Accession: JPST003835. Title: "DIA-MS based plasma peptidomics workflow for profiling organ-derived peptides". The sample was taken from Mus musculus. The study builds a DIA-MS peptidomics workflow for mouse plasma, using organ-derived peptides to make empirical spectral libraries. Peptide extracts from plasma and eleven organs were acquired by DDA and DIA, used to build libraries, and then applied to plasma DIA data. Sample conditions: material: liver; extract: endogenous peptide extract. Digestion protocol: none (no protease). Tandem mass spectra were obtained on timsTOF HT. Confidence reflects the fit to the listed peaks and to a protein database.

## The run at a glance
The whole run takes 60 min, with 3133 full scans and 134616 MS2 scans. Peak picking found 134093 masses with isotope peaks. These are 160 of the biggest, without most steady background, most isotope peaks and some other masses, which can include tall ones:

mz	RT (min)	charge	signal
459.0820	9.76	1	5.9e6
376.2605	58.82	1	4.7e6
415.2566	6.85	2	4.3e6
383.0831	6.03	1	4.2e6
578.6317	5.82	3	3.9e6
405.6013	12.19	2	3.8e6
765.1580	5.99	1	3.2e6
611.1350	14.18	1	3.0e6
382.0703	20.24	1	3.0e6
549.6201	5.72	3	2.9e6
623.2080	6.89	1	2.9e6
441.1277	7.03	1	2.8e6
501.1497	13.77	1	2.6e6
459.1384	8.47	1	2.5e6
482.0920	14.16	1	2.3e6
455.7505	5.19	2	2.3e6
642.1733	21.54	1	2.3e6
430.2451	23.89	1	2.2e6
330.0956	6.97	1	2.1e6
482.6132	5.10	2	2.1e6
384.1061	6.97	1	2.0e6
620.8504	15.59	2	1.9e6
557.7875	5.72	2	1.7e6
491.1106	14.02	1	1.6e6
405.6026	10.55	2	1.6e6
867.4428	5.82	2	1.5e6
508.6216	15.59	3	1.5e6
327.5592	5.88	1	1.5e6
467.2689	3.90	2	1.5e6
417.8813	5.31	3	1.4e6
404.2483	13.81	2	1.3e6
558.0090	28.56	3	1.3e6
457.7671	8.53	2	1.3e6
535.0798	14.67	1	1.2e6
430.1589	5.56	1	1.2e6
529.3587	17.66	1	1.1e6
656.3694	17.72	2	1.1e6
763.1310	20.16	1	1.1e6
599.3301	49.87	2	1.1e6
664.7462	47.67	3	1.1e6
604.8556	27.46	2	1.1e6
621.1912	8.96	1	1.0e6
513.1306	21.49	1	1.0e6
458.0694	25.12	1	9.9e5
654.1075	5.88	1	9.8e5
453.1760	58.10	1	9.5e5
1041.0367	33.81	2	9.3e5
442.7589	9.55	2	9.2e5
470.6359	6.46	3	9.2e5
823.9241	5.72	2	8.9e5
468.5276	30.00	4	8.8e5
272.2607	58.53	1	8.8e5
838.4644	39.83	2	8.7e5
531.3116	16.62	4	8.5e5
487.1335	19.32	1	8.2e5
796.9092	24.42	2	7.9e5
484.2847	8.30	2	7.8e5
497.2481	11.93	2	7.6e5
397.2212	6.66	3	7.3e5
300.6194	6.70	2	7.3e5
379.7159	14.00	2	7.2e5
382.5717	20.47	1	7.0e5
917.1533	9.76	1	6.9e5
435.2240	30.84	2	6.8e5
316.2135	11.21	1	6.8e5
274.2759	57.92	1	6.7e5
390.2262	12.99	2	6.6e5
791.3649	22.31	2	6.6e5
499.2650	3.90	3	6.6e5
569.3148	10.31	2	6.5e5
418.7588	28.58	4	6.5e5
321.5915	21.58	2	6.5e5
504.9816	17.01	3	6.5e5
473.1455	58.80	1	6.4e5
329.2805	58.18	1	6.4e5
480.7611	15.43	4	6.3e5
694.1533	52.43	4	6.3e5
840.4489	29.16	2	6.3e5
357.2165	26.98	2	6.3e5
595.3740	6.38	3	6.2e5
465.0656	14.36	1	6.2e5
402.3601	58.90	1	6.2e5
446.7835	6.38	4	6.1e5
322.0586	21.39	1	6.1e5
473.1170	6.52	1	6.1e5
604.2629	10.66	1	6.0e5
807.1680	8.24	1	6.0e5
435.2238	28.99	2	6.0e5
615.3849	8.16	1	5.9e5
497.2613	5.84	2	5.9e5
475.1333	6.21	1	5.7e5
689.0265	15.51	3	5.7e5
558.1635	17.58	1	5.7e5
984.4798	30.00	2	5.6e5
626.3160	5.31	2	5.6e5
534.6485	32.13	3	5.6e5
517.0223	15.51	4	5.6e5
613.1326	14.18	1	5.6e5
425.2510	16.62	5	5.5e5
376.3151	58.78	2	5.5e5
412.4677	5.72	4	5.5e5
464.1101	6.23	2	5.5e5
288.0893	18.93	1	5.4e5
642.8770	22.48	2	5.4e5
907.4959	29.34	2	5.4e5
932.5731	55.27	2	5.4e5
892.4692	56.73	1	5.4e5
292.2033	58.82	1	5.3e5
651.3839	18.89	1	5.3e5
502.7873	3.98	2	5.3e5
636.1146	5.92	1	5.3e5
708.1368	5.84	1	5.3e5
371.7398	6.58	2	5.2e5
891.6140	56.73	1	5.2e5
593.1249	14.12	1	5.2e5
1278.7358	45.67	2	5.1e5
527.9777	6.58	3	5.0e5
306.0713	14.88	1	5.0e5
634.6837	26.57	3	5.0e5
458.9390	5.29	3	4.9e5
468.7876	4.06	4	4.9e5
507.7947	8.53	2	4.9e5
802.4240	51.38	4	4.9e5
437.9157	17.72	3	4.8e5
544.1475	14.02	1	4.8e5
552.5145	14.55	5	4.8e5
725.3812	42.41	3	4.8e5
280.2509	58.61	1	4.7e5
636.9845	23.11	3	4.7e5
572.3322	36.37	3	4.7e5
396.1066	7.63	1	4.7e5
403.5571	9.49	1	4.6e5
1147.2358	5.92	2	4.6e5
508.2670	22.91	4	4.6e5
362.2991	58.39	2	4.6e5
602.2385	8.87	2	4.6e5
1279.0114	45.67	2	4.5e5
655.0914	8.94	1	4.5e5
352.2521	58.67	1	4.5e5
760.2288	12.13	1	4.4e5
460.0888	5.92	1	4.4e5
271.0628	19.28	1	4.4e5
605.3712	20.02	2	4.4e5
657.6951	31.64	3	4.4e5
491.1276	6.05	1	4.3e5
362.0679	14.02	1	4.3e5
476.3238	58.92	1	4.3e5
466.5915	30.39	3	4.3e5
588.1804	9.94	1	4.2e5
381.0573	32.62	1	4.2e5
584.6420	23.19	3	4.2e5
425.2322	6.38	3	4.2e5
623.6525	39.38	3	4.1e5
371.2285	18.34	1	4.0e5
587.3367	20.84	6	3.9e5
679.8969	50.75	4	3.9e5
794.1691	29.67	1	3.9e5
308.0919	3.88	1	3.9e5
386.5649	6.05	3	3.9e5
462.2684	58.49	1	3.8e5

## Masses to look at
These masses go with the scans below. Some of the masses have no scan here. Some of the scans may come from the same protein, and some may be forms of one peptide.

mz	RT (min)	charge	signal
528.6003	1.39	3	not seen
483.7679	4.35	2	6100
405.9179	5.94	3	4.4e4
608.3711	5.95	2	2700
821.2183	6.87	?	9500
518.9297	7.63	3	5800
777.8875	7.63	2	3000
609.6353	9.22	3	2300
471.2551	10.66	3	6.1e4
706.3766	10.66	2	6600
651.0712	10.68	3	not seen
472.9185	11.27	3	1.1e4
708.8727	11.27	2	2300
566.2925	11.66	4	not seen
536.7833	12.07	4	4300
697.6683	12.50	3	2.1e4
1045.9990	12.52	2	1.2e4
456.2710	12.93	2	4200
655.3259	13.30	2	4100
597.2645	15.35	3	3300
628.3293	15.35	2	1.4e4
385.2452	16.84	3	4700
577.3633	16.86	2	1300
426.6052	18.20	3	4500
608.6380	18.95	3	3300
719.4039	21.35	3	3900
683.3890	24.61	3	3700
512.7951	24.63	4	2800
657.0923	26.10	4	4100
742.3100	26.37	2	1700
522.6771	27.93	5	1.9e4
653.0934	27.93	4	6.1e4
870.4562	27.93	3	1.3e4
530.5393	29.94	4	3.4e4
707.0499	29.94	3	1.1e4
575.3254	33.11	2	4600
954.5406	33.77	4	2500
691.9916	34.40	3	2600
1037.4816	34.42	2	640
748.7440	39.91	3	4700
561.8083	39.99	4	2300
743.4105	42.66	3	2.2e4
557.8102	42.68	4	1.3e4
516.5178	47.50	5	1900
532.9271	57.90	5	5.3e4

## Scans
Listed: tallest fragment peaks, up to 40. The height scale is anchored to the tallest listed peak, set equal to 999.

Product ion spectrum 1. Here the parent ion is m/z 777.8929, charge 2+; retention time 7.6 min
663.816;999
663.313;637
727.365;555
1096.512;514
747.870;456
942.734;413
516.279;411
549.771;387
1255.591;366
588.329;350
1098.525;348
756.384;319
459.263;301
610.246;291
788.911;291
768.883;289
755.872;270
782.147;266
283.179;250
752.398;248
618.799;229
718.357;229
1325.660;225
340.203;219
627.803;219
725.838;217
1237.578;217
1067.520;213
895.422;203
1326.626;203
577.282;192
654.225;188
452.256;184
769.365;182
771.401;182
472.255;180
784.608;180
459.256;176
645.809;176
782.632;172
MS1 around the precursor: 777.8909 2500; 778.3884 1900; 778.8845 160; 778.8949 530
What each peak is:
| m/z | ion |
|---|---|
| 588.33 | y4 |
| 1096.51 | y10 |
| 627.80 | y12^2 +GT |
| 663.31 | y13^2 +A |
| 727.37 | y14^2 +K |
| 459.26 | b5 |
| 516.28 | b6 +G |
| 1237.58 | y12-17 |
| 618.80 | y12-18^2 |
| 718.36 | y14-18^2 |
| 283.18 | b3-18 |
| 340.20 | b4-18 |
| 768.88 | parent-18^2 |
| 769.37 | parent-17^2 |
| 577.28 | int YHYL |
| 663.82 | y13^2 isotope |
Peptide call: TKAGTGGSSGYHYLR [90%]

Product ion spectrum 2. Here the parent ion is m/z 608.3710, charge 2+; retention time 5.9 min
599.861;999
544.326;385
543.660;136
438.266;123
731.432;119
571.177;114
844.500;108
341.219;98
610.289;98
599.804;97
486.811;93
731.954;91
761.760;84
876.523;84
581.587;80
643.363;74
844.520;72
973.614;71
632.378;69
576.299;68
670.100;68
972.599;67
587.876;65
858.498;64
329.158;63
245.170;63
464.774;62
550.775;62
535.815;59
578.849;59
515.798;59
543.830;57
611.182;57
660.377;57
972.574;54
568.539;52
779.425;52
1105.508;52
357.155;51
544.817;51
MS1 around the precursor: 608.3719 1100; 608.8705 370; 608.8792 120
What each peak is:
| m/z | ion |
|---|---|
| 341.22 | y3 +PPK |
| 660.38 | y5 +YR |
| 731.43 | y6 +A |
| 844.50 | y7 +L |
| 972.60 | y8 +K |
| 486.81 | y8^2 |
| 438.27 | b7^2 |
| 972.57 | b8 +P |
| 643.36 | y5-17 |
| 858.50 | b7-17 |
| 599.86 | parent-17^2 |
Peptide call: SRKLAYRPPK [99%]

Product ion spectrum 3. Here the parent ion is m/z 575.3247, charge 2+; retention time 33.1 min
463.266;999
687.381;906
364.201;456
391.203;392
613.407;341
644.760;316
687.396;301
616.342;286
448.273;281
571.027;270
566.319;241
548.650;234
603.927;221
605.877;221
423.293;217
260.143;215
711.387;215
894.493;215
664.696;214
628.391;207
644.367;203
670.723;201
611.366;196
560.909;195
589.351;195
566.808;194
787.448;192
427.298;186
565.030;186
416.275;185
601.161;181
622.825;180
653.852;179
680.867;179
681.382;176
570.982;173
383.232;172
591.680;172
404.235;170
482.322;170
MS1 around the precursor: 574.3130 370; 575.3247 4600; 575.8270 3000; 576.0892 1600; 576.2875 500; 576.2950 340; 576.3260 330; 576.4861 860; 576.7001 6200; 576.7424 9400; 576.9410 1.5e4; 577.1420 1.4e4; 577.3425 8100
What each peak is:
| m/z | ion |
|---|---|
| 391.20 | y4 |
| 687.38 | y7 +PKA |
| 364.20 | b3 +[Acetyl]-ALH |
| 463.27 | b4 +V |
| 566.32 | parent-18^2 |
| 566.81 | parent-17^2 |
Peptide call: [Acetyl]-ALHVPKAPGFA [90%]

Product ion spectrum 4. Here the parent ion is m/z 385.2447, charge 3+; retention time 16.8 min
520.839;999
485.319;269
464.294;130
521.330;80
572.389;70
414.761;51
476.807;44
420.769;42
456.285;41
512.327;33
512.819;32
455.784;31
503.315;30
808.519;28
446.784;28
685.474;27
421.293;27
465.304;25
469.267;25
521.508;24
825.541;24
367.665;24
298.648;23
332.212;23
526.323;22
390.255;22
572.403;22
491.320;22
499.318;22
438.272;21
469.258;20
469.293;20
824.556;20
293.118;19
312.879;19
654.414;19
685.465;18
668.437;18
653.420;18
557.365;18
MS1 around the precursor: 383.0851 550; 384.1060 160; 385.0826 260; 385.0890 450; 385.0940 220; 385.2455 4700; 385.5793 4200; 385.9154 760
What each peak is:
| m/z | ion |
|---|---|
| 572.39 | y5 |
| 685.47 | y6 +L |
| 421.29 | y7^2 +R |
| 485.32 | y8^2 +Q |
| 520.84 | y9^2 +A |
| 469.26 | b4 |
| 668.44 | y6-17 |
| 824.56 | y7-17 |
| 476.81 | y8-17^2 |
| 512.33 | y9-17^2 |
| 469.29 | int AQRL |
Peptide call: [Acetyl]-AAQRLGKRVL [99%]

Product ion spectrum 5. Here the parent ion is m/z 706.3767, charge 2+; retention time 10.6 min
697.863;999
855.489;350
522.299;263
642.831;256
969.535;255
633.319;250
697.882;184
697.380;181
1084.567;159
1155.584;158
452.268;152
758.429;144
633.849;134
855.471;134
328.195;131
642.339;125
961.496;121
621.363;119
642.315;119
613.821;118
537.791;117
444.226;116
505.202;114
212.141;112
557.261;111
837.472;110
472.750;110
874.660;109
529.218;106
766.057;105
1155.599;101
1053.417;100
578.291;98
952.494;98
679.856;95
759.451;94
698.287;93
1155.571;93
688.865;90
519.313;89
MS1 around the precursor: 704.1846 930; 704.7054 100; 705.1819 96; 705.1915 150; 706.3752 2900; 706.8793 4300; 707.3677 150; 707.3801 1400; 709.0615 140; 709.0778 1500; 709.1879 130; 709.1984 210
What each peak is:
| m/z | ion |
|---|---|
| 522.30 | y4 |
| 621.36 | y5 +V |
| 758.43 | y6 +H |
| 855.49 | y7 +P |
| 969.54 | y8 +N |
| 1084.57 | y9 +D |
| 1155.58 | y10 +A |
| 578.29 | y10^2 |
| 642.34 | y11^2 +Q |
| 328.20 | b3 +KQA |
| 557.26 | b5 +DN |
| 961.50 | b9 |
| 537.79 | b10^2 +L |
| 952.49 | y8-17 |
| 633.32 | y11-18^2 |
| 697.38 | parent-18^2 |
| 697.86 | parent-17^2 |
| 697.88 | parent-18^2 isotope |
Peptide call: KQADNPHVALYR [99%]

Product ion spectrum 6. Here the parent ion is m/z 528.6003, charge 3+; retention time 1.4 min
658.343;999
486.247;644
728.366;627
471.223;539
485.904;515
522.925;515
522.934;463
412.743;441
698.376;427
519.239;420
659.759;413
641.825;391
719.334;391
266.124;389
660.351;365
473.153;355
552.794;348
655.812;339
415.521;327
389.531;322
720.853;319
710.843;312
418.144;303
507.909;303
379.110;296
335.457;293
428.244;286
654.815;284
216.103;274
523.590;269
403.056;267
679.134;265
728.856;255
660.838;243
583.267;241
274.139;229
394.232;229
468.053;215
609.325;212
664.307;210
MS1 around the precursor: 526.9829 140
What each peak is:
| m/z | ion |
|---|---|
| 658.34 | y5 |
| 728.37 | y12^2 |
| 266.12 | b3 +GAH |
| 654.82 | b12^2 |
| 719.33 | b13^2 +E |
| 522.93 | parent-17^3 |
Peptide call: GAHTNTTDKPREEK [90%]

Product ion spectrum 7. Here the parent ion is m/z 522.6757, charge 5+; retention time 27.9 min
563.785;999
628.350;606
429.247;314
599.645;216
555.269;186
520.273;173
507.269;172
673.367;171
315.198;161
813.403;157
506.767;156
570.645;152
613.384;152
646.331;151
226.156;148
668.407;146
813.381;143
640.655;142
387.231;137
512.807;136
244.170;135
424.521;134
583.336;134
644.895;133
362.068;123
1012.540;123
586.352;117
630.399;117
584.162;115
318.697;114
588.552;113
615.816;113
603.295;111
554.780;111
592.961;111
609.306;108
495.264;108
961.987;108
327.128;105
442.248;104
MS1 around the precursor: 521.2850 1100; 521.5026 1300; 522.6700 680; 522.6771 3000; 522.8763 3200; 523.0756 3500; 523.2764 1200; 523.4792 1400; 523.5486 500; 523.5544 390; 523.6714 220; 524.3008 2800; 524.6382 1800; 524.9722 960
What each peak is:
| m/z | ion |
|---|---|
| 244.17 | y2 +PK |
| 315.20 | y3 +A |
| 429.25 | y4 +N |
| 673.37 | y6 +PF |
| 628.35 | y11^2 |
| 495.26 | y13^3 +PM |
| 1012.54 | b8 |
| 506.77 | b8^2 |
| 563.79 | b9^2 +N |
| 646.33 | b16^3 |
| 226.16 | y2-18 |
| 554.78 | b9-18^2 |
| 555.27 | b9-17^2 |
| 603.30 | b10-18^2 |
| 327.13 | int PDN |
| 507.27 | b8^2 isotope |
Peptide call: KEWLRSPDNPMNQRALPFNAPK [90%]

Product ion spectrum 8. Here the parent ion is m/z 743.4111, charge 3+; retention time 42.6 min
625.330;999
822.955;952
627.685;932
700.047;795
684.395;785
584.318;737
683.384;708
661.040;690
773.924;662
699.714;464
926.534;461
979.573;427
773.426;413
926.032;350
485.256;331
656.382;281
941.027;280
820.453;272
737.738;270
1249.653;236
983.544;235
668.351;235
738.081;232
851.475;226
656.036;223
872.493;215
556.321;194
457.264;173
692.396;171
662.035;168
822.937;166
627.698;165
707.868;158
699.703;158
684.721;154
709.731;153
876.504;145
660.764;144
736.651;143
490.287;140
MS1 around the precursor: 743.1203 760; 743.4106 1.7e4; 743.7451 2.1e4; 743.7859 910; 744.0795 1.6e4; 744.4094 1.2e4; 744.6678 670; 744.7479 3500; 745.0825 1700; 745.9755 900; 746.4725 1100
What each peak is:
| m/z | ion |
|---|---|
| 1249.65 | y11 |
| 625.33 | y11^2 |
| 773.43 | y14^2 +PAK |
| 822.96 | y15^2 +V |
| 872.49 | y16^2 +V |
| 941.03 | y17^2 +H |
| 627.69 | y17^3 |
| 709.73 | y19^3 +FV |
| 485.26 | b4 |
| 584.32 | b5 +V |
| 683.38 | b6 +V |
| 851.48 | b8 +PA |
| 979.57 | b9 +K |
| 490.29 | b9^2 |
| 876.50 | b16^2 |
| 926.03 | b17^2 +V |
| 983.54 | b18^2 +D |
| 556.32 | a5 |
| 737.74 | parent-17^3 |
| 773.92 | y14^2 isotope |
| 926.53 | b17^2 isotope |
Peptide call: TFVHVVPAKPEGTFKLVDML [90%]

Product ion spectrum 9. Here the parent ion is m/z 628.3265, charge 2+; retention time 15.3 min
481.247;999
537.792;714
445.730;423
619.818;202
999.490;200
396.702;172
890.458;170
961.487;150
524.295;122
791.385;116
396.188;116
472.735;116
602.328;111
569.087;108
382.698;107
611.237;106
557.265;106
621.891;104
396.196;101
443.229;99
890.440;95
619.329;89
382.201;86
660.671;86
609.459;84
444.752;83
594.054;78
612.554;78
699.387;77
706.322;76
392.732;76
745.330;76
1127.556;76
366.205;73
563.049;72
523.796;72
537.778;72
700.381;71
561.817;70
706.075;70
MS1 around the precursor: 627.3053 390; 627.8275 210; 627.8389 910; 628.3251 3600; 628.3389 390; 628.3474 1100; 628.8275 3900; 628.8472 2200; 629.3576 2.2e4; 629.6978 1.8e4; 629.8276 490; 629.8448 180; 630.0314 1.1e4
Against scan 5, this peptide measures about 156.10 Da lighter. Shared peaks include that scan's b5, b9 and b10^2. Shifted by that mass: that scan's y4 to 366.21 (y3 here), y6 to 602.33 (y5 here), y7 to 699.39 (y6 here), y10 to 999.49 (y9 here).
What each peak is:
| m/z | ion |
|---|---|
| 366.21 | y3 +ALY |
| 602.33 | y5 +HV |
| 699.39 | y6 +P |
| 999.49 | y9 +ADN |
| 1127.56 | y10 +Q |
| 443.23 | b4 |
| 557.27 | b5 +N |
| 791.39 | b7 +PH |
| 396.20 | b7^2 |
| 890.44 | b8 +V |
| 445.73 | b8^2 |
| 961.49 | b9 +A |
| 481.25 | b9^2 |
| 537.79 | b10^2 +L |
| 472.74 | b9-17^2 |
| 619.33 | parent-18^2 |
| 619.82 | parent-17^2 |
Peptide call: KQADNPHVALY [99%]

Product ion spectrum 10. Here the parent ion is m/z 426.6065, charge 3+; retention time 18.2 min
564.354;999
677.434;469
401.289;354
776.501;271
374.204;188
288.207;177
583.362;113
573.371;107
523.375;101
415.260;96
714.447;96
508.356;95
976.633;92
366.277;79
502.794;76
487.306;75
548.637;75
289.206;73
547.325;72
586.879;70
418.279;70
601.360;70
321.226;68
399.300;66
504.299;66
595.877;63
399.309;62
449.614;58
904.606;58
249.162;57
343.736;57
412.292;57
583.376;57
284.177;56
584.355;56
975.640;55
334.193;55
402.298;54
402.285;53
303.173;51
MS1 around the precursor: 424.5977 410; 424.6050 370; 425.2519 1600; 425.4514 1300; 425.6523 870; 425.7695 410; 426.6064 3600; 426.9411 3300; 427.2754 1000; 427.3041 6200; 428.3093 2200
What each peak is:
| m/z | ion |
|---|---|
| 288.21 | y2 +IR |
| 401.29 | y3 +L |
| 564.35 | y4 +Y |
| 677.43 | y5 +I |
| 776.50 | y6 +V |
| 904.61 | y7 +K |
| 975.64 | y8 +A |
| 595.88 | y10^2 +SK |
| 374.20 | b4 |
| 601.36 | b6 +KV |
| 714.45 | b7 +I |
| 547.33 | y4-17 |
| 586.88 | y10-18^2 |
| 583.36 | b6-18 |
| 573.37 | a6 |
| 412.29 | int AKVI |
Peptide call: SSKAKVIYLIR [99%]

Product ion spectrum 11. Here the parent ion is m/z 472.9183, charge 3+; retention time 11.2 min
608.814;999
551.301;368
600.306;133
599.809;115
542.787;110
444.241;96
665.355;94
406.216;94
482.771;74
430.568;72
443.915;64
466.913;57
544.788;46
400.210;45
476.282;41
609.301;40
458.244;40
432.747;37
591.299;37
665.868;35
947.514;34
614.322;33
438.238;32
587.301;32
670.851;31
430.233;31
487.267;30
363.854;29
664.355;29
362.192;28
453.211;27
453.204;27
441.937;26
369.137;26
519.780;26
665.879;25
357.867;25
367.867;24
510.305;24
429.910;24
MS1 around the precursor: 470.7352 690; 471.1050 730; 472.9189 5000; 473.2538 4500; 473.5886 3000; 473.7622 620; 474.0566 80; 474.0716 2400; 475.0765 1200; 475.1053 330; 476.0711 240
What each peak is:
| m/z | ion |
|---|---|
| 482.77 | y8^2 |
| 551.30 | y9^2 +H |
| 367.87 | y9^3 |
| 608.81 | y10^2 +D |
| 665.36 | y11^2 +L |
| 453.21 | b4 |
| 947.51 | y8-17 |
| 542.79 | y9-17^2 |
| 599.81 | y10-18^2 |
| 600.31 | y10-17^2 |
| 466.91 | parent-18^3 |
Peptide call: SLDHTSIRRGFQ [90%]

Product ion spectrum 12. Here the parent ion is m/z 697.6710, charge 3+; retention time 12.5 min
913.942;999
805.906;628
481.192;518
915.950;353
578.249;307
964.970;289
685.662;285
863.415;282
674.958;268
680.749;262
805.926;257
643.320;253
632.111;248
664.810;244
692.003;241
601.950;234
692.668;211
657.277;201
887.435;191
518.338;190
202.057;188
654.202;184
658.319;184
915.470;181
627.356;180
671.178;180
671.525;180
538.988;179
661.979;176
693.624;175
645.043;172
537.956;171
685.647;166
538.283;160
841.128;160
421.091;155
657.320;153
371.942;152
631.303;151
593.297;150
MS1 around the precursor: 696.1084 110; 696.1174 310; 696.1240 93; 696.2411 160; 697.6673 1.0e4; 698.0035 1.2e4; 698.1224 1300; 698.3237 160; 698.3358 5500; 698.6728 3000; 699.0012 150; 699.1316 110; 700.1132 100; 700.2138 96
What each peak is:
| m/z | ion |
|---|---|
| 593.30 | y11^2 |
| 657.32 | y12^2 +Q |
| 805.91 | y15^2 +PVT |
| 863.42 | y16^2 +D |
| 913.94 | y17^2 +T |
| 481.19 | b4 |
| 578.25 | b5 +P |
Peptide call: YTTDPVTQGNQMNGSPKPR [90%]

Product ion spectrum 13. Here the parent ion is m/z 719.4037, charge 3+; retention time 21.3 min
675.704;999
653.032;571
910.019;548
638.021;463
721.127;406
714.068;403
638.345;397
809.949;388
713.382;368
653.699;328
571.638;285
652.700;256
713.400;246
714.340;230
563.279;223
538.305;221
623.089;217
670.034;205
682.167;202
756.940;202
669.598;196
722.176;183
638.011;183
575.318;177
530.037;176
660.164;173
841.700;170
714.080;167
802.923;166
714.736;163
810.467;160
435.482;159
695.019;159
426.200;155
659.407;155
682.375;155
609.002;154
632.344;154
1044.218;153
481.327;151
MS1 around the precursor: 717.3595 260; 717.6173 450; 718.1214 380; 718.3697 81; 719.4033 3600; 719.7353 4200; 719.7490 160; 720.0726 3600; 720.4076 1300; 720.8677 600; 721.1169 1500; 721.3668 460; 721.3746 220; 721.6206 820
What each peak is:
| m/z | ion |
|---|---|
| 809.95 | y15^2 |
| 910.02 | y17^2 +SI |
| 652.70 | y18^3 +H |
| 538.31 | b5 |
| 575.32 | b12^2 |
| 632.34 | b13^2 +N |
| 713.40 | parent-18^3 |
| 653.03 | y18^3 isotope |
Peptide call: SLHSIGKIGGAQNRNYSKLL [60%]

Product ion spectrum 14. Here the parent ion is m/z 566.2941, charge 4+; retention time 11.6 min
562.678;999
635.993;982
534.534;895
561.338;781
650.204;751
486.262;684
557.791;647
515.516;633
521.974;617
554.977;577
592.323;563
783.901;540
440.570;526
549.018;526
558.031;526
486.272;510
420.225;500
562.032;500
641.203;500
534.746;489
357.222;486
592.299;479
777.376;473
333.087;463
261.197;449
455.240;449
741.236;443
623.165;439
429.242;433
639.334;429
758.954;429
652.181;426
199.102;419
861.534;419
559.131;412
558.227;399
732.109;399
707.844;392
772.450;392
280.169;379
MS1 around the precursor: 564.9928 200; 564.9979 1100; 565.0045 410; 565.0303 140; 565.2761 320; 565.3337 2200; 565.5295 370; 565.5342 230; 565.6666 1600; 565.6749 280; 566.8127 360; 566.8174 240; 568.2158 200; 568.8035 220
What each peak is: none
Peptide call: none found

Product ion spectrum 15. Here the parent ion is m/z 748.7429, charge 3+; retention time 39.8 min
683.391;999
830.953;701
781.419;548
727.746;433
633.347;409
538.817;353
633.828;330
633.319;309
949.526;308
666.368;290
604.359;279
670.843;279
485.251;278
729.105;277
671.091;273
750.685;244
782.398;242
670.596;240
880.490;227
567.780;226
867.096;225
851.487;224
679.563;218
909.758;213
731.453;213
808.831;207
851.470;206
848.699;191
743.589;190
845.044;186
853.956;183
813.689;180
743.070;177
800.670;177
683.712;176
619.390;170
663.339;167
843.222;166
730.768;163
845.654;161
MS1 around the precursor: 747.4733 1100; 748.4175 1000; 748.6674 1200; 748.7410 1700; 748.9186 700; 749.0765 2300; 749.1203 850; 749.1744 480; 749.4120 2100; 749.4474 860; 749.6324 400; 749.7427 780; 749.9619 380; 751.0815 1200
Relative to scan 8, the neutral mass is about 16.00 Da heavier. Recurring here: scan 8's b4, b6 and b8. Shifted by that mass, divided by the ion's charge: that scan's y14^2 to 781.42, y15^2 to 830.95, y16^2 to 880.49.
What each peak is:
| m/z | ion |
|---|---|
| 781.42 | y14^2 |
| 830.95 | y15^2 +V |
| 880.49 | y16^2 +V |
| 485.25 | b4 |
| 683.39 | b6 +VV |
| 851.47 | b8 +PA |
| 538.82 | b10^2 +KP |
| 743.07 | parent-17^3 |
Peptide call: TFVHVVPAKPEGTFKLVDM[Oxidation]L [90%]

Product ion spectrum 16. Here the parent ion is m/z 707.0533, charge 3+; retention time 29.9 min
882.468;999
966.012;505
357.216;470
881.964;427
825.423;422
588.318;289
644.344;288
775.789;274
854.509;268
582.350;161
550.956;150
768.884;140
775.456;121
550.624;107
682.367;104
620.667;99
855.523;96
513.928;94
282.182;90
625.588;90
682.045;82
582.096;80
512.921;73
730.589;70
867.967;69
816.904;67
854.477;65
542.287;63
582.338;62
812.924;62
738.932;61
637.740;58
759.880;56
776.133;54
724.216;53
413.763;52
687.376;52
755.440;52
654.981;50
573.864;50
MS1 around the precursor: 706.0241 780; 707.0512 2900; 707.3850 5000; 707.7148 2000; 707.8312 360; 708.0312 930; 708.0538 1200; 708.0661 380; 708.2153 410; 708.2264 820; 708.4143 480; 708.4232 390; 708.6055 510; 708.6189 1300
What each peak is:
| m/z | ion |
|---|---|
| 357.22 | y4 |
| 755.44 | y14^2 |
| 768.88 | b13^2 |
| 825.42 | b14^2 +L |
| 881.96 | b15^2 +I |
| 966.01 | b17^2 +PA |
| 759.88 | b13-18^2 |
| 816.90 | b14-17^2 |
| 282.18 | int IPA |
Peptide call: [Acetyl]-SSKQHYVKLNDGHLIPALG [90%]

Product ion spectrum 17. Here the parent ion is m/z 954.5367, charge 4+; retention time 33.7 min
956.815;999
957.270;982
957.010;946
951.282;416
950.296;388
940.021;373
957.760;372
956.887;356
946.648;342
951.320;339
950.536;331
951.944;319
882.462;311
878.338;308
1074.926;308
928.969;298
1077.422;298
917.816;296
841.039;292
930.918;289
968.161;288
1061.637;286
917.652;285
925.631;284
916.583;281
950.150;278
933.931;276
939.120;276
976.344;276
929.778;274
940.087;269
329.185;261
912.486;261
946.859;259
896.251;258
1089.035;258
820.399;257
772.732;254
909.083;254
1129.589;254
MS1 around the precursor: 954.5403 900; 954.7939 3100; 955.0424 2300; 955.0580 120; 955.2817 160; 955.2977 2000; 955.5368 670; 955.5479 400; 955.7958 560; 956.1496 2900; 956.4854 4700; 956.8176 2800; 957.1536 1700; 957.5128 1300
What each peak is: none
Peptide call: no reliable match

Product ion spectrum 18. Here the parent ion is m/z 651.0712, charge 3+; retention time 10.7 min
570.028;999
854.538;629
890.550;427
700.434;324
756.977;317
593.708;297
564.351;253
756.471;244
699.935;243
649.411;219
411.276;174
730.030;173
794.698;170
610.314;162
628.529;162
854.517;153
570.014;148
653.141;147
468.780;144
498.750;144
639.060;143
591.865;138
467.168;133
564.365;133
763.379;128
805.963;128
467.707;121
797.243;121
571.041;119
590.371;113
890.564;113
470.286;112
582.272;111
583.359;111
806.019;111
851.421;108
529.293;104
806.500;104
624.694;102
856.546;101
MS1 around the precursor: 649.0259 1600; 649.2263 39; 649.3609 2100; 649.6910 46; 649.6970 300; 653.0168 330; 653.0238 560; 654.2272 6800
What each peak is:
| m/z | ion |
|---|---|
| 649.41 | y12^2 |
| 699.94 | y13^2 +T |
| 756.47 | y14^2 +L |
| 806.02 | y15^2 +V |
| 854.54 | y16^2 +P |
| 570.03 | y16^3 |
| 593.71 | y17^3 +A |
| 700.43 | y13^2 isotope |
| 756.98 | y14^2 isotope |
Peptide call: ATAPVLTPAKITGKGKKRN [90%]

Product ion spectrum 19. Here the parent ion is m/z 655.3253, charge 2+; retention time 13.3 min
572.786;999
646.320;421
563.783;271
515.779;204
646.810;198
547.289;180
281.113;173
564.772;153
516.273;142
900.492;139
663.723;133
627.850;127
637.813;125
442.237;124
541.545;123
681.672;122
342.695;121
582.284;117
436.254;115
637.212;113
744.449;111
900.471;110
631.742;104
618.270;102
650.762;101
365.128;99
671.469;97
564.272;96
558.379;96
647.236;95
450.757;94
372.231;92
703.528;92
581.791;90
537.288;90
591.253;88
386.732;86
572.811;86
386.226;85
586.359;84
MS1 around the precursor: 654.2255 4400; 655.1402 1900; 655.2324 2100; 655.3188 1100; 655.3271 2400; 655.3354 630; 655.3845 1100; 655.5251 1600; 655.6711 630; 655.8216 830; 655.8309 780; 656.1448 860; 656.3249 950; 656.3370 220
What each peak is:
| m/z | ion |
|---|---|
| 281.11 | y2 +DF |
| 372.23 | b3 +KSR |
| 586.36 | b5 +TL |
| 386.23 | b7^2 +NA |
| 900.49 | b8 +E |
| 450.76 | b8^2 |
| 572.79 | b10^2 +ED |
| 442.24 | b8-17^2 |
| 563.78 | b10-18^2 |
| 564.27 | b10-17^2 |
| 646.32 | parent-18^2 |
| 646.81 | parent-17^2 |
Peptide call: KSRTLNAEEDF [99%]

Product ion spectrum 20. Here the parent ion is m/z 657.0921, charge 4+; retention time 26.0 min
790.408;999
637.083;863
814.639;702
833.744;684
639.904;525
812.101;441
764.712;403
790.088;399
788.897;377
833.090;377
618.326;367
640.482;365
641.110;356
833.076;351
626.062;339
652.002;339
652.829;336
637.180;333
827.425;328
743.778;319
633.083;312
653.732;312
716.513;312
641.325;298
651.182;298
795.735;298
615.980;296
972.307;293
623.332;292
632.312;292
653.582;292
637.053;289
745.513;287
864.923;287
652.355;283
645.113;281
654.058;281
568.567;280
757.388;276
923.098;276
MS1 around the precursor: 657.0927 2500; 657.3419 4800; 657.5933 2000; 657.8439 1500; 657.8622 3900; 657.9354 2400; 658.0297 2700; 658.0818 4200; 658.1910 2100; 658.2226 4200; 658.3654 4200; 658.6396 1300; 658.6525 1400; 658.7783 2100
What each peak is:
| m/z | ion |
|---|---|
| 864.92 | y15^2 |
| 833.09 | y21^3 |
| 652.83 | parent-17^4 |
Peptide call: KEWLRSPDNPM[Oxidation]NQRALPFNAPK [60%]

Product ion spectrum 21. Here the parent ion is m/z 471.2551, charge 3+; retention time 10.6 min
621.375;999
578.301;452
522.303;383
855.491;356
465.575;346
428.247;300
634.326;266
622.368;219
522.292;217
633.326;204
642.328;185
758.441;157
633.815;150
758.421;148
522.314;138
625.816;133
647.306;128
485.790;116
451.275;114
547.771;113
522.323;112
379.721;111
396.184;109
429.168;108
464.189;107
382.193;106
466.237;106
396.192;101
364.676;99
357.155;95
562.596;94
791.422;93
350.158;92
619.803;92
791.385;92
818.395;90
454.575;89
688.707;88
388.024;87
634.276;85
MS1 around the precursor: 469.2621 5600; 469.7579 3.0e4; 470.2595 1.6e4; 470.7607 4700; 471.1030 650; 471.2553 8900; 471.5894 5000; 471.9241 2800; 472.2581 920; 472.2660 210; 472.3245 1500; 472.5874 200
The same neutral mass as scan 5, at another charge and at about the same time. Recurring here: scan 5's y4, y5, y6, y7, y10^2 and y11^2.
What each peak is:
| m/z | ion |
|---|---|
| 522.30 | y4 |
| 621.38 | y5 +V |
| 758.44 | y6 +H |
| 379.72 | y6^2 |
| 855.49 | y7 +P |
| 428.25 | y7^2 |
| 578.30 | y10^2 +ADN |
| 642.33 | y11^2 +Q |
| 791.39 | b7 |
| 396.19 | b7^2 |
| 633.33 | y11-18^2 |
| 633.82 | y11-17^2 |
| 465.58 | parent-17^3 |
| 464.19 | int DNPH |
Peptide call: KQADNPHVALYR [99%]

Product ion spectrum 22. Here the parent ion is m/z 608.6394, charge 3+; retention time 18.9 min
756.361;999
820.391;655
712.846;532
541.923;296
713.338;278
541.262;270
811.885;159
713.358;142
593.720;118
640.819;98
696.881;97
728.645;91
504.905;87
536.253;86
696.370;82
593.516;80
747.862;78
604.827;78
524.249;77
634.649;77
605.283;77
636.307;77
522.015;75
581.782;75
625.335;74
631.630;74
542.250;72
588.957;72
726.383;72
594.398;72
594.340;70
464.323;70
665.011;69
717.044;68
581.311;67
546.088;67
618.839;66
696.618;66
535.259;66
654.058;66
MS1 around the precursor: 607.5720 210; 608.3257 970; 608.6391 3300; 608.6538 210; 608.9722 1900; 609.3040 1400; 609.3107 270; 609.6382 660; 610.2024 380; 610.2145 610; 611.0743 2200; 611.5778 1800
What each peak is:
| m/z | ion |
|---|---|
| 640.82 | y10^2 |
| 712.85 | y12^2 +GS |
| 756.36 | y13^2 +S |
| 820.39 | y14^2 +Q |
| 581.78 | y9-17^2 |
| 747.86 | y13-17^2 |
| 811.89 | y14-17^2 |
Peptide call: AIQSGSTTQFHFGMRR [90%]

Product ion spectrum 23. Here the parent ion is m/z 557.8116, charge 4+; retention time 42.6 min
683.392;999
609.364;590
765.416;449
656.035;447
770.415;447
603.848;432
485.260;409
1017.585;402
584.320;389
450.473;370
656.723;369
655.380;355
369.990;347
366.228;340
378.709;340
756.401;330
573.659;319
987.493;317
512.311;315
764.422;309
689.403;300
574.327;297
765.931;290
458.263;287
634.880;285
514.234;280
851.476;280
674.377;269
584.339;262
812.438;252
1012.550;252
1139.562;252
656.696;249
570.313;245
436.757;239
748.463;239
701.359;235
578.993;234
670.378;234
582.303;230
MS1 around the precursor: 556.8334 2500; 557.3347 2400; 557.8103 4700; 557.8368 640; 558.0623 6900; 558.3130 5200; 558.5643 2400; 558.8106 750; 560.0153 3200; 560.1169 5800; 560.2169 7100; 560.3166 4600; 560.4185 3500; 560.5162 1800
The same neutral mass as scan 8, in a different charge state and at about the same time. The peaks in common include that scan's b4, b5, b6 and b8.
What each peak is:
| m/z | ion |
|---|---|
| 485.26 | b4 |
| 584.32 | b5 +V |
| 683.39 | b6 +V |
| 851.48 | b8 +PA |
| 656.04 | b18^3 |
| 764.42 | y14-18^2 |
Peptide call: TFVHVVPAKPEGTFKLVDML [90%]

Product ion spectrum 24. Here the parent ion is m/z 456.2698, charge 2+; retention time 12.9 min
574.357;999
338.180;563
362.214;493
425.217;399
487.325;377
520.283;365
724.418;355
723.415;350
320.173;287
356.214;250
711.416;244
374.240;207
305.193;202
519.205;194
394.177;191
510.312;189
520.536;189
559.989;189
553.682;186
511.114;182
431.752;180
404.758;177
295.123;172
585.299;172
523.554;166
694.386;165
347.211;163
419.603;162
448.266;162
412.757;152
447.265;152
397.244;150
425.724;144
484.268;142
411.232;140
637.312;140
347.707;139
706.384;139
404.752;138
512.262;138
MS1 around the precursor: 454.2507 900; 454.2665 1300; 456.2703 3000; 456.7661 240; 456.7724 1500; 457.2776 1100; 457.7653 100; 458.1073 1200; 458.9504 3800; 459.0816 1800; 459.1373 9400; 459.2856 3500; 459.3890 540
What each peak is:
| m/z | ion |
|---|---|
| 374.24 | y4 |
| 487.33 | y5 +I |
| 574.36 | y6 +S |
| 711.42 | y7 +H |
| 356.21 | y7^2 |
| 412.76 | y8^2 +L |
| 338.18 | b3 +SLH |
| 425.22 | b4 +S |
| 723.42 | b7 +IGK |
| 362.21 | b7^2 |
| 694.39 | y7-17 |
| 347.21 | y7-18^2 |
| 320.17 | b3-18 |
| 520.28 | b5-18 |
| 706.38 | b7-17 |
| 447.27 | parent-18^2 |
Peptide call: SLHSIGKIG [99%]

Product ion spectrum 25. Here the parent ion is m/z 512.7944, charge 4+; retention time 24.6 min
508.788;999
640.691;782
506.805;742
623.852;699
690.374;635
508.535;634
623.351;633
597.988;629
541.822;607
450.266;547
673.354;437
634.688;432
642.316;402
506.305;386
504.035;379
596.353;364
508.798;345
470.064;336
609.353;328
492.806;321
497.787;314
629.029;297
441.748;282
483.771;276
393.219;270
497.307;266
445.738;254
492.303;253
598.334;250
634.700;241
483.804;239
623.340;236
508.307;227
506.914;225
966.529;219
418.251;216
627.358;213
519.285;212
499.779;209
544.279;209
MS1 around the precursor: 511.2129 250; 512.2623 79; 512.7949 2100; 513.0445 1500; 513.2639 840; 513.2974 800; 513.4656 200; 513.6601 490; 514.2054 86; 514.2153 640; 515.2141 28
What each peak is:
| m/z | ion |
|---|---|
| 690.37 | y6 |
| 966.53 | y8 +YL |
| 483.77 | y8^2 |
| 519.29 | y9^2 +A |
| 597.99 | y16^3 |
| 640.69 | y17^3 +K |
| 393.22 | b7^2 |
| 506.31 | b9^2 +LI |
| 541.82 | b10^2 +A |
| 623.35 | b11^2 +Y |
| 596.35 | b16^3 |
| 544.28 | y5-18 |
| 673.35 | y6-17 |
| 623.85 | y11-17^2 |
| 497.79 | b9-17^2 |
| 508.54 | parent-17^4 |
| 508.79 | parent-17^4 isotope |
Peptide call: KKGERADLIAYLKKATNE [90%]

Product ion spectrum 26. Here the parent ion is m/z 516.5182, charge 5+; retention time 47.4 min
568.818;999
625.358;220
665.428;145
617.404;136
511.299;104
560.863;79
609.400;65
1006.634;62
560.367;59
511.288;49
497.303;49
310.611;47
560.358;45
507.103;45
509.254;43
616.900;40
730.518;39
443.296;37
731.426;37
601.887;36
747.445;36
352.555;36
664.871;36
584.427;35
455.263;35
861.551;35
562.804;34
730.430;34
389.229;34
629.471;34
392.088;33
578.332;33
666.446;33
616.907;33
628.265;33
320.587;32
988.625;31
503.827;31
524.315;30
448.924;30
What each peak is:
| m/z | ion |
|---|---|
| 629.47 | y5 |
| 730.52 | y6 +T |
| 1006.63 | y8 +FE |
| 503.83 | y8^2 |
| 560.36 | y9^2 +L |
| 616.90 | y10^2 +L |
| 665.43 | y11^2 +P |
| 511.30 | b8^2 |
| 568.82 | b9^2 +D |
| 625.36 | b10^2 +I |
| 730.43 | b12^2 +PL |
| 988.63 | y8-18 |
| 664.87 | b11-18^2 |
Peptide call: RGYRYVILDIPLLFETKKLLK [90%]

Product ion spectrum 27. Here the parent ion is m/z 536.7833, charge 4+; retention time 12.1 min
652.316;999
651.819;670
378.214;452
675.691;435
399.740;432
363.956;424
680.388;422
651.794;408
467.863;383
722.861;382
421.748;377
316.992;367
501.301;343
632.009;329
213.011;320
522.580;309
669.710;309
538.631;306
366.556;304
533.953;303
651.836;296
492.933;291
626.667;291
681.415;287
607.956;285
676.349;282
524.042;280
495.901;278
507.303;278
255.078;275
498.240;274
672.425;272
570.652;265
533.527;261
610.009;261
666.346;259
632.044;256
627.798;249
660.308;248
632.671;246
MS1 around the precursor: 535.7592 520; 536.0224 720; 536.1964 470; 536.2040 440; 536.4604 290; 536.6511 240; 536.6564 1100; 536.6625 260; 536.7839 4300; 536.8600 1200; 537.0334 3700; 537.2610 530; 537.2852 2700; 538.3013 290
What each peak is: none
Peptide call: IPVLQGYADTEDPLGNCILL [60%]

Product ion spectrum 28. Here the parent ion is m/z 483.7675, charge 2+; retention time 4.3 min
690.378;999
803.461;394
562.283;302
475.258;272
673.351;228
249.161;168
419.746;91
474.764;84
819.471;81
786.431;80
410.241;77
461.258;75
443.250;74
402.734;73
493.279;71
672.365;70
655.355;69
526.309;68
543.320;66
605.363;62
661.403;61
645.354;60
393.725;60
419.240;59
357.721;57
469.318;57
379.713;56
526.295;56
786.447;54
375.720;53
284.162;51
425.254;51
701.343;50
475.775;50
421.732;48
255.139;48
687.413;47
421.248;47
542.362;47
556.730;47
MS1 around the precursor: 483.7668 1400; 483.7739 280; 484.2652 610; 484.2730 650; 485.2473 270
What each peak is:
| m/z | ion |
|---|---|
| 562.28 | y5 |
| 690.38 | y6 +K |
| 803.46 | y7 +L |
| 819.47 | b7 |
| 410.24 | b7^2 |
| 672.37 | y6-18 |
| 673.35 | y6-17 |
| 786.43 | y7-17 |
| 393.73 | y7-17^2 |
| 687.41 | b6-18 |
| 249.16 | a2 |
| 474.76 | parent-18^2 |
| 475.26 | parent-17^2 |
Peptide call: YLKKATNE [99%]

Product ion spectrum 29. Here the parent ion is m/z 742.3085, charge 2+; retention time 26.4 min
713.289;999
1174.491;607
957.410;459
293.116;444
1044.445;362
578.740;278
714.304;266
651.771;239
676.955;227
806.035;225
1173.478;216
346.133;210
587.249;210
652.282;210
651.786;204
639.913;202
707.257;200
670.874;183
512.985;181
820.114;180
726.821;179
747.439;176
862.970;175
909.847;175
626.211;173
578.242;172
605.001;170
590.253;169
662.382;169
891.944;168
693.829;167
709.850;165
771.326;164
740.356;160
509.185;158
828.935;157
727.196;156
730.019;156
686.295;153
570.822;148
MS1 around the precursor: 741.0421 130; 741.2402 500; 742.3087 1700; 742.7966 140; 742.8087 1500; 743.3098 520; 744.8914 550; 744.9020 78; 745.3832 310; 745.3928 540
What each peak is:
| m/z | ion |
|---|---|
| 771.33 | y6 |
| 713.29 | b6 |
| 957.41 | b8 +PF |
| 1044.45 | b9 +S |
| 1173.48 | b10 +E |
| 587.25 | b10^2 |
| 651.77 | b11^2 +E |
| 293.12 | y2-18 |
| 509.19 | y4-18 |
| 578.24 | b10-18^2 |
Peptide call: ADHPEYPFSEEY [90%]

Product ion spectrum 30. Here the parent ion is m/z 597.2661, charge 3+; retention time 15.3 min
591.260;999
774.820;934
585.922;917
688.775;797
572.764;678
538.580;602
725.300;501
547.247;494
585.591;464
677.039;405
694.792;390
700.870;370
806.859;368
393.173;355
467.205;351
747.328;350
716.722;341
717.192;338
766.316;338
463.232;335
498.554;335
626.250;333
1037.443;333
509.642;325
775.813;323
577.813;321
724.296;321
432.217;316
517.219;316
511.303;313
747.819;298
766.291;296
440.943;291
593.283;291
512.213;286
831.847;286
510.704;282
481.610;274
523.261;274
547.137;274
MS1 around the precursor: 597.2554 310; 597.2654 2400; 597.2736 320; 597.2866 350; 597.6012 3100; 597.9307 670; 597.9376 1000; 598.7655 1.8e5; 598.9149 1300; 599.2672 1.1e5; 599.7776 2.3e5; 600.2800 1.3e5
What each peak is:
| m/z | ion |
|---|---|
| 1037.44 | y9 |
| 688.78 | y12^2 +DSH |
| 724.30 | y13^2 +A |
| 774.82 | y14^2 +T |
| 510.70 | y9-17^2 |
| 766.32 | y14-17^2 |
| 747.33 | b14-17^2 |
| 591.26 | parent-18^3 |
Peptide call: QLTADSHPSYHTDGFN [90%]

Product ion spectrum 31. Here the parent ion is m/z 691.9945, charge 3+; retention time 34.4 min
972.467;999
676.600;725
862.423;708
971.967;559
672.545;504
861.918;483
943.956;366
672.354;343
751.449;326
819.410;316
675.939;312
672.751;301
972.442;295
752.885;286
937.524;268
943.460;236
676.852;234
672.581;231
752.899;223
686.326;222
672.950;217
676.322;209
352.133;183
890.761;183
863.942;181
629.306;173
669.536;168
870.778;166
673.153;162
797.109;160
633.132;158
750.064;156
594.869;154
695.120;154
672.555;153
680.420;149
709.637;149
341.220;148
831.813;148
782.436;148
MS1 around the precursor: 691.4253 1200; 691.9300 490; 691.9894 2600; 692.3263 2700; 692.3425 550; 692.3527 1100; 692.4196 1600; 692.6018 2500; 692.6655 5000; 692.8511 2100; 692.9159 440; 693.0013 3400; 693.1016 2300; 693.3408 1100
What each peak is:
| m/z | ion |
|---|---|
| 341.22 | y3 +PKP |
| 680.42 | y6 +NPK |
| 751.45 | y7 +A |
| 937.52 | y8 +W |
| 752.89 | y12^2 |
| 861.92 | y14^2 +SM |
| 943.46 | y15^2 +Y |
| 629.31 | y15^3 |
| 971.97 | y16^2 +G |
| 352.13 | b3 +MGY |
| 686.33 | parent-17^3 |
| 862.42 | y14^2 isotope |
| 943.96 | y15^2 isotope |
| 972.47 | y16^2 isotope |
Peptide call: MGYSMYQEFWANPKPKP [99%]

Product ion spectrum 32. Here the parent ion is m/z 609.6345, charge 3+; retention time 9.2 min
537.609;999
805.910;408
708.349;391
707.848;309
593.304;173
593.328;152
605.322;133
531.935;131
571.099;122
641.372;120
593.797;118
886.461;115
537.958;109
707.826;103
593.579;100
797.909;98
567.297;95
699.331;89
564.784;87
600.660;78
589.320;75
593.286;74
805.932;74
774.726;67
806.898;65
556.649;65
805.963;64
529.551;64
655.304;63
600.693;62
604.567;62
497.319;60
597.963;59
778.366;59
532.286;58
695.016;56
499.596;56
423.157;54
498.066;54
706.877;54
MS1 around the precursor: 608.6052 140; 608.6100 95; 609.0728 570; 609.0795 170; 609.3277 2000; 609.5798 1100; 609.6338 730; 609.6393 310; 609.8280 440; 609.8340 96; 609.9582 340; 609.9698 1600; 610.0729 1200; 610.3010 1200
What each peak is:
| m/z | ion |
|---|---|
| 497.32 | y4 |
| 641.37 | y6 +GS |
| 886.46 | y8 +MN |
| 564.78 | y10^2 +NQ |
| 593.29 | y11^2 +G |
| 707.85 | y13^2 +TQ |
| 805.91 | y15^2 +PV |
| 537.61 | y15^3 |
| 699.33 | b7 |
| 778.37 | b15^2 |
| 708.35 | y13^2 isotope |
Peptide call: TDPVTQGNQMNGSPKPR [99%]

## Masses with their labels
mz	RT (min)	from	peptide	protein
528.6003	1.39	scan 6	GAHTNTTDKPREEK	Agmat
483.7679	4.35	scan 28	YLKKATNE	Cycs
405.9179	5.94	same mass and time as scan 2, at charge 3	SRKLAYRPPK	Cyc1
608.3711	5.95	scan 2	SRKLAYRPPK	Cyc1
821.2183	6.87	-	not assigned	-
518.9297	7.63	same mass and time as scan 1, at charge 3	TKAGTGGSSGYHYLR	Tdo2
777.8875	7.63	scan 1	TKAGTGGSSGYHYLR	Tdo2
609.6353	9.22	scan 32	TDPVTQGNQMNGSPKPR	Sgpl1
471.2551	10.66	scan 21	KQADNPHVALYR	Hyou1
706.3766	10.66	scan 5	KQADNPHVALYR	Hyou1
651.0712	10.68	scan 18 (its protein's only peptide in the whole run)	ATAPVLTPAKITGKGKKRN	Krtcap2 (rests on one peptide)
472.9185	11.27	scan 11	SLDHTSIRRGFQ	Cyc1
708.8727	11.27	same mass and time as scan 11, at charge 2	SLDHTSIRRGFQ	Cyc1
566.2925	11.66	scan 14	not assigned	-
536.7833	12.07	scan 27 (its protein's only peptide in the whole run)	IPVLQGYADTEDPLGNCILL (uncertain)	Rttn, if the peptide is right (rests on one peptide)
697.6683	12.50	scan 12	YTTDPVTQGNQMNGSPKPR	Sgpl1
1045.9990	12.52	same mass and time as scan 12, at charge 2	YTTDPVTQGNQMNGSPKPR	Sgpl1
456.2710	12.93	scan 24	SLHSIGKIG	Mif
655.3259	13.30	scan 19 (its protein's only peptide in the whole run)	KSRTLNAEEDF	Tars3 (rests on one peptide)
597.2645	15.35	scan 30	QLTADSHPSYHTDGFN	Dnajc5
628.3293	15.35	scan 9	KQADNPHVALY	Hyou1
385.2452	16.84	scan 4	[Acetyl]-AAQRLGKRVL	Ppp1r14a
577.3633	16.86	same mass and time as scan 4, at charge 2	[Acetyl]-AAQRLGKRVL	Ppp1r14a
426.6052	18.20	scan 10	SSKAKVIYLIR	Sult2a6 (or a close relative)
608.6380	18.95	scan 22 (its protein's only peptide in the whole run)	AIQSGSTTQFHFGMRR	Akap9 (rests on one peptide)
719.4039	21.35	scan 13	SLHSIGKIGGAQNRNYSKLL (uncertain)	Mif, if the peptide is right
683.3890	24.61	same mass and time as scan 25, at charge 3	KKGERADLIAYLKKATNE	Cycs
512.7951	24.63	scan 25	KKGERADLIAYLKKATNE	Cycs
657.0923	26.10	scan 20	KEWLRSPDNPM[Oxidation]NQRALPFNAPK (uncertain)	Ccdc124, if the peptide is right
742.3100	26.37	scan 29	ADHPEYPFSEEY	Akr1c12
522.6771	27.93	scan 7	KEWLRSPDNPMNQRALPFNAPK	Ccdc124
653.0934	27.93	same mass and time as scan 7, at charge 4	KEWLRSPDNPMNQRALPFNAPK	Ccdc124
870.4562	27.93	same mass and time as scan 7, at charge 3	KEWLRSPDNPMNQRALPFNAPK	Ccdc124
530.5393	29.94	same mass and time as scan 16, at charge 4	[Acetyl]-SSKQHYVKLNDGHLIPALG	Akr1c12
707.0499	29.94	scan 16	[Acetyl]-SSKQHYVKLNDGHLIPALG	Akr1c12
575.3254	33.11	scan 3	[Acetyl]-ALHVPKAPGFA	Cct8
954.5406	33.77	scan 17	not assigned	-
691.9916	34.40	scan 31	MGYSMYQEFWANPKPKP	Higd1a
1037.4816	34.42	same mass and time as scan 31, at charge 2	MGYSMYQEFWANPKPKP	Higd1a
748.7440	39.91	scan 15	TFVHVVPAKPEGTFKLVDM[Oxidation]L	Mrpl27
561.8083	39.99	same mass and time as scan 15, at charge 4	TFVHVVPAKPEGTFKLVDM[Oxidation]L	Mrpl27
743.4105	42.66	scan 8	TFVHVVPAKPEGTFKLVDML	Mrpl27
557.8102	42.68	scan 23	TFVHVVPAKPEGTFKLVDML	Mrpl27
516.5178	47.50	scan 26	RGYRYVILDIPLLFETKKLLK	Dcakd
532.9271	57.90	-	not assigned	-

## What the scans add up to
- Scans 2 and 11: 2 peptides of Cytochrome c1, heme protein, mitochondrial (Cyc1, Q9D0M3). These scans cover residues 104-115 and 316-325 of its 325 residues.
- Scans 5, 9 and 21: 2 peptides of Hypoxia up-regulated protein 1 (Hyou1, Q9JKR6). These scans cover residues 106-117 of its 999 residues.
- Scans 12 and 32: 2 peptides of Sphingosine-1-phosphate lyase 1 (Sgpl1, Q8R0X7). These scans cover residues 550-568 of its 568 residues.
- Scans 16 and 29: 2 peptides of Aldo-keto reductase family 1, member C12 (Akr1c12, Q91X42). These scans cover residues 2-20 and 312-323 of its 323 residues.
- Scans 25 and 28: 2 peptides of Cytochrome c, somatic (Cycs, P62897). These scans cover residues 88-105 of its 105 residues.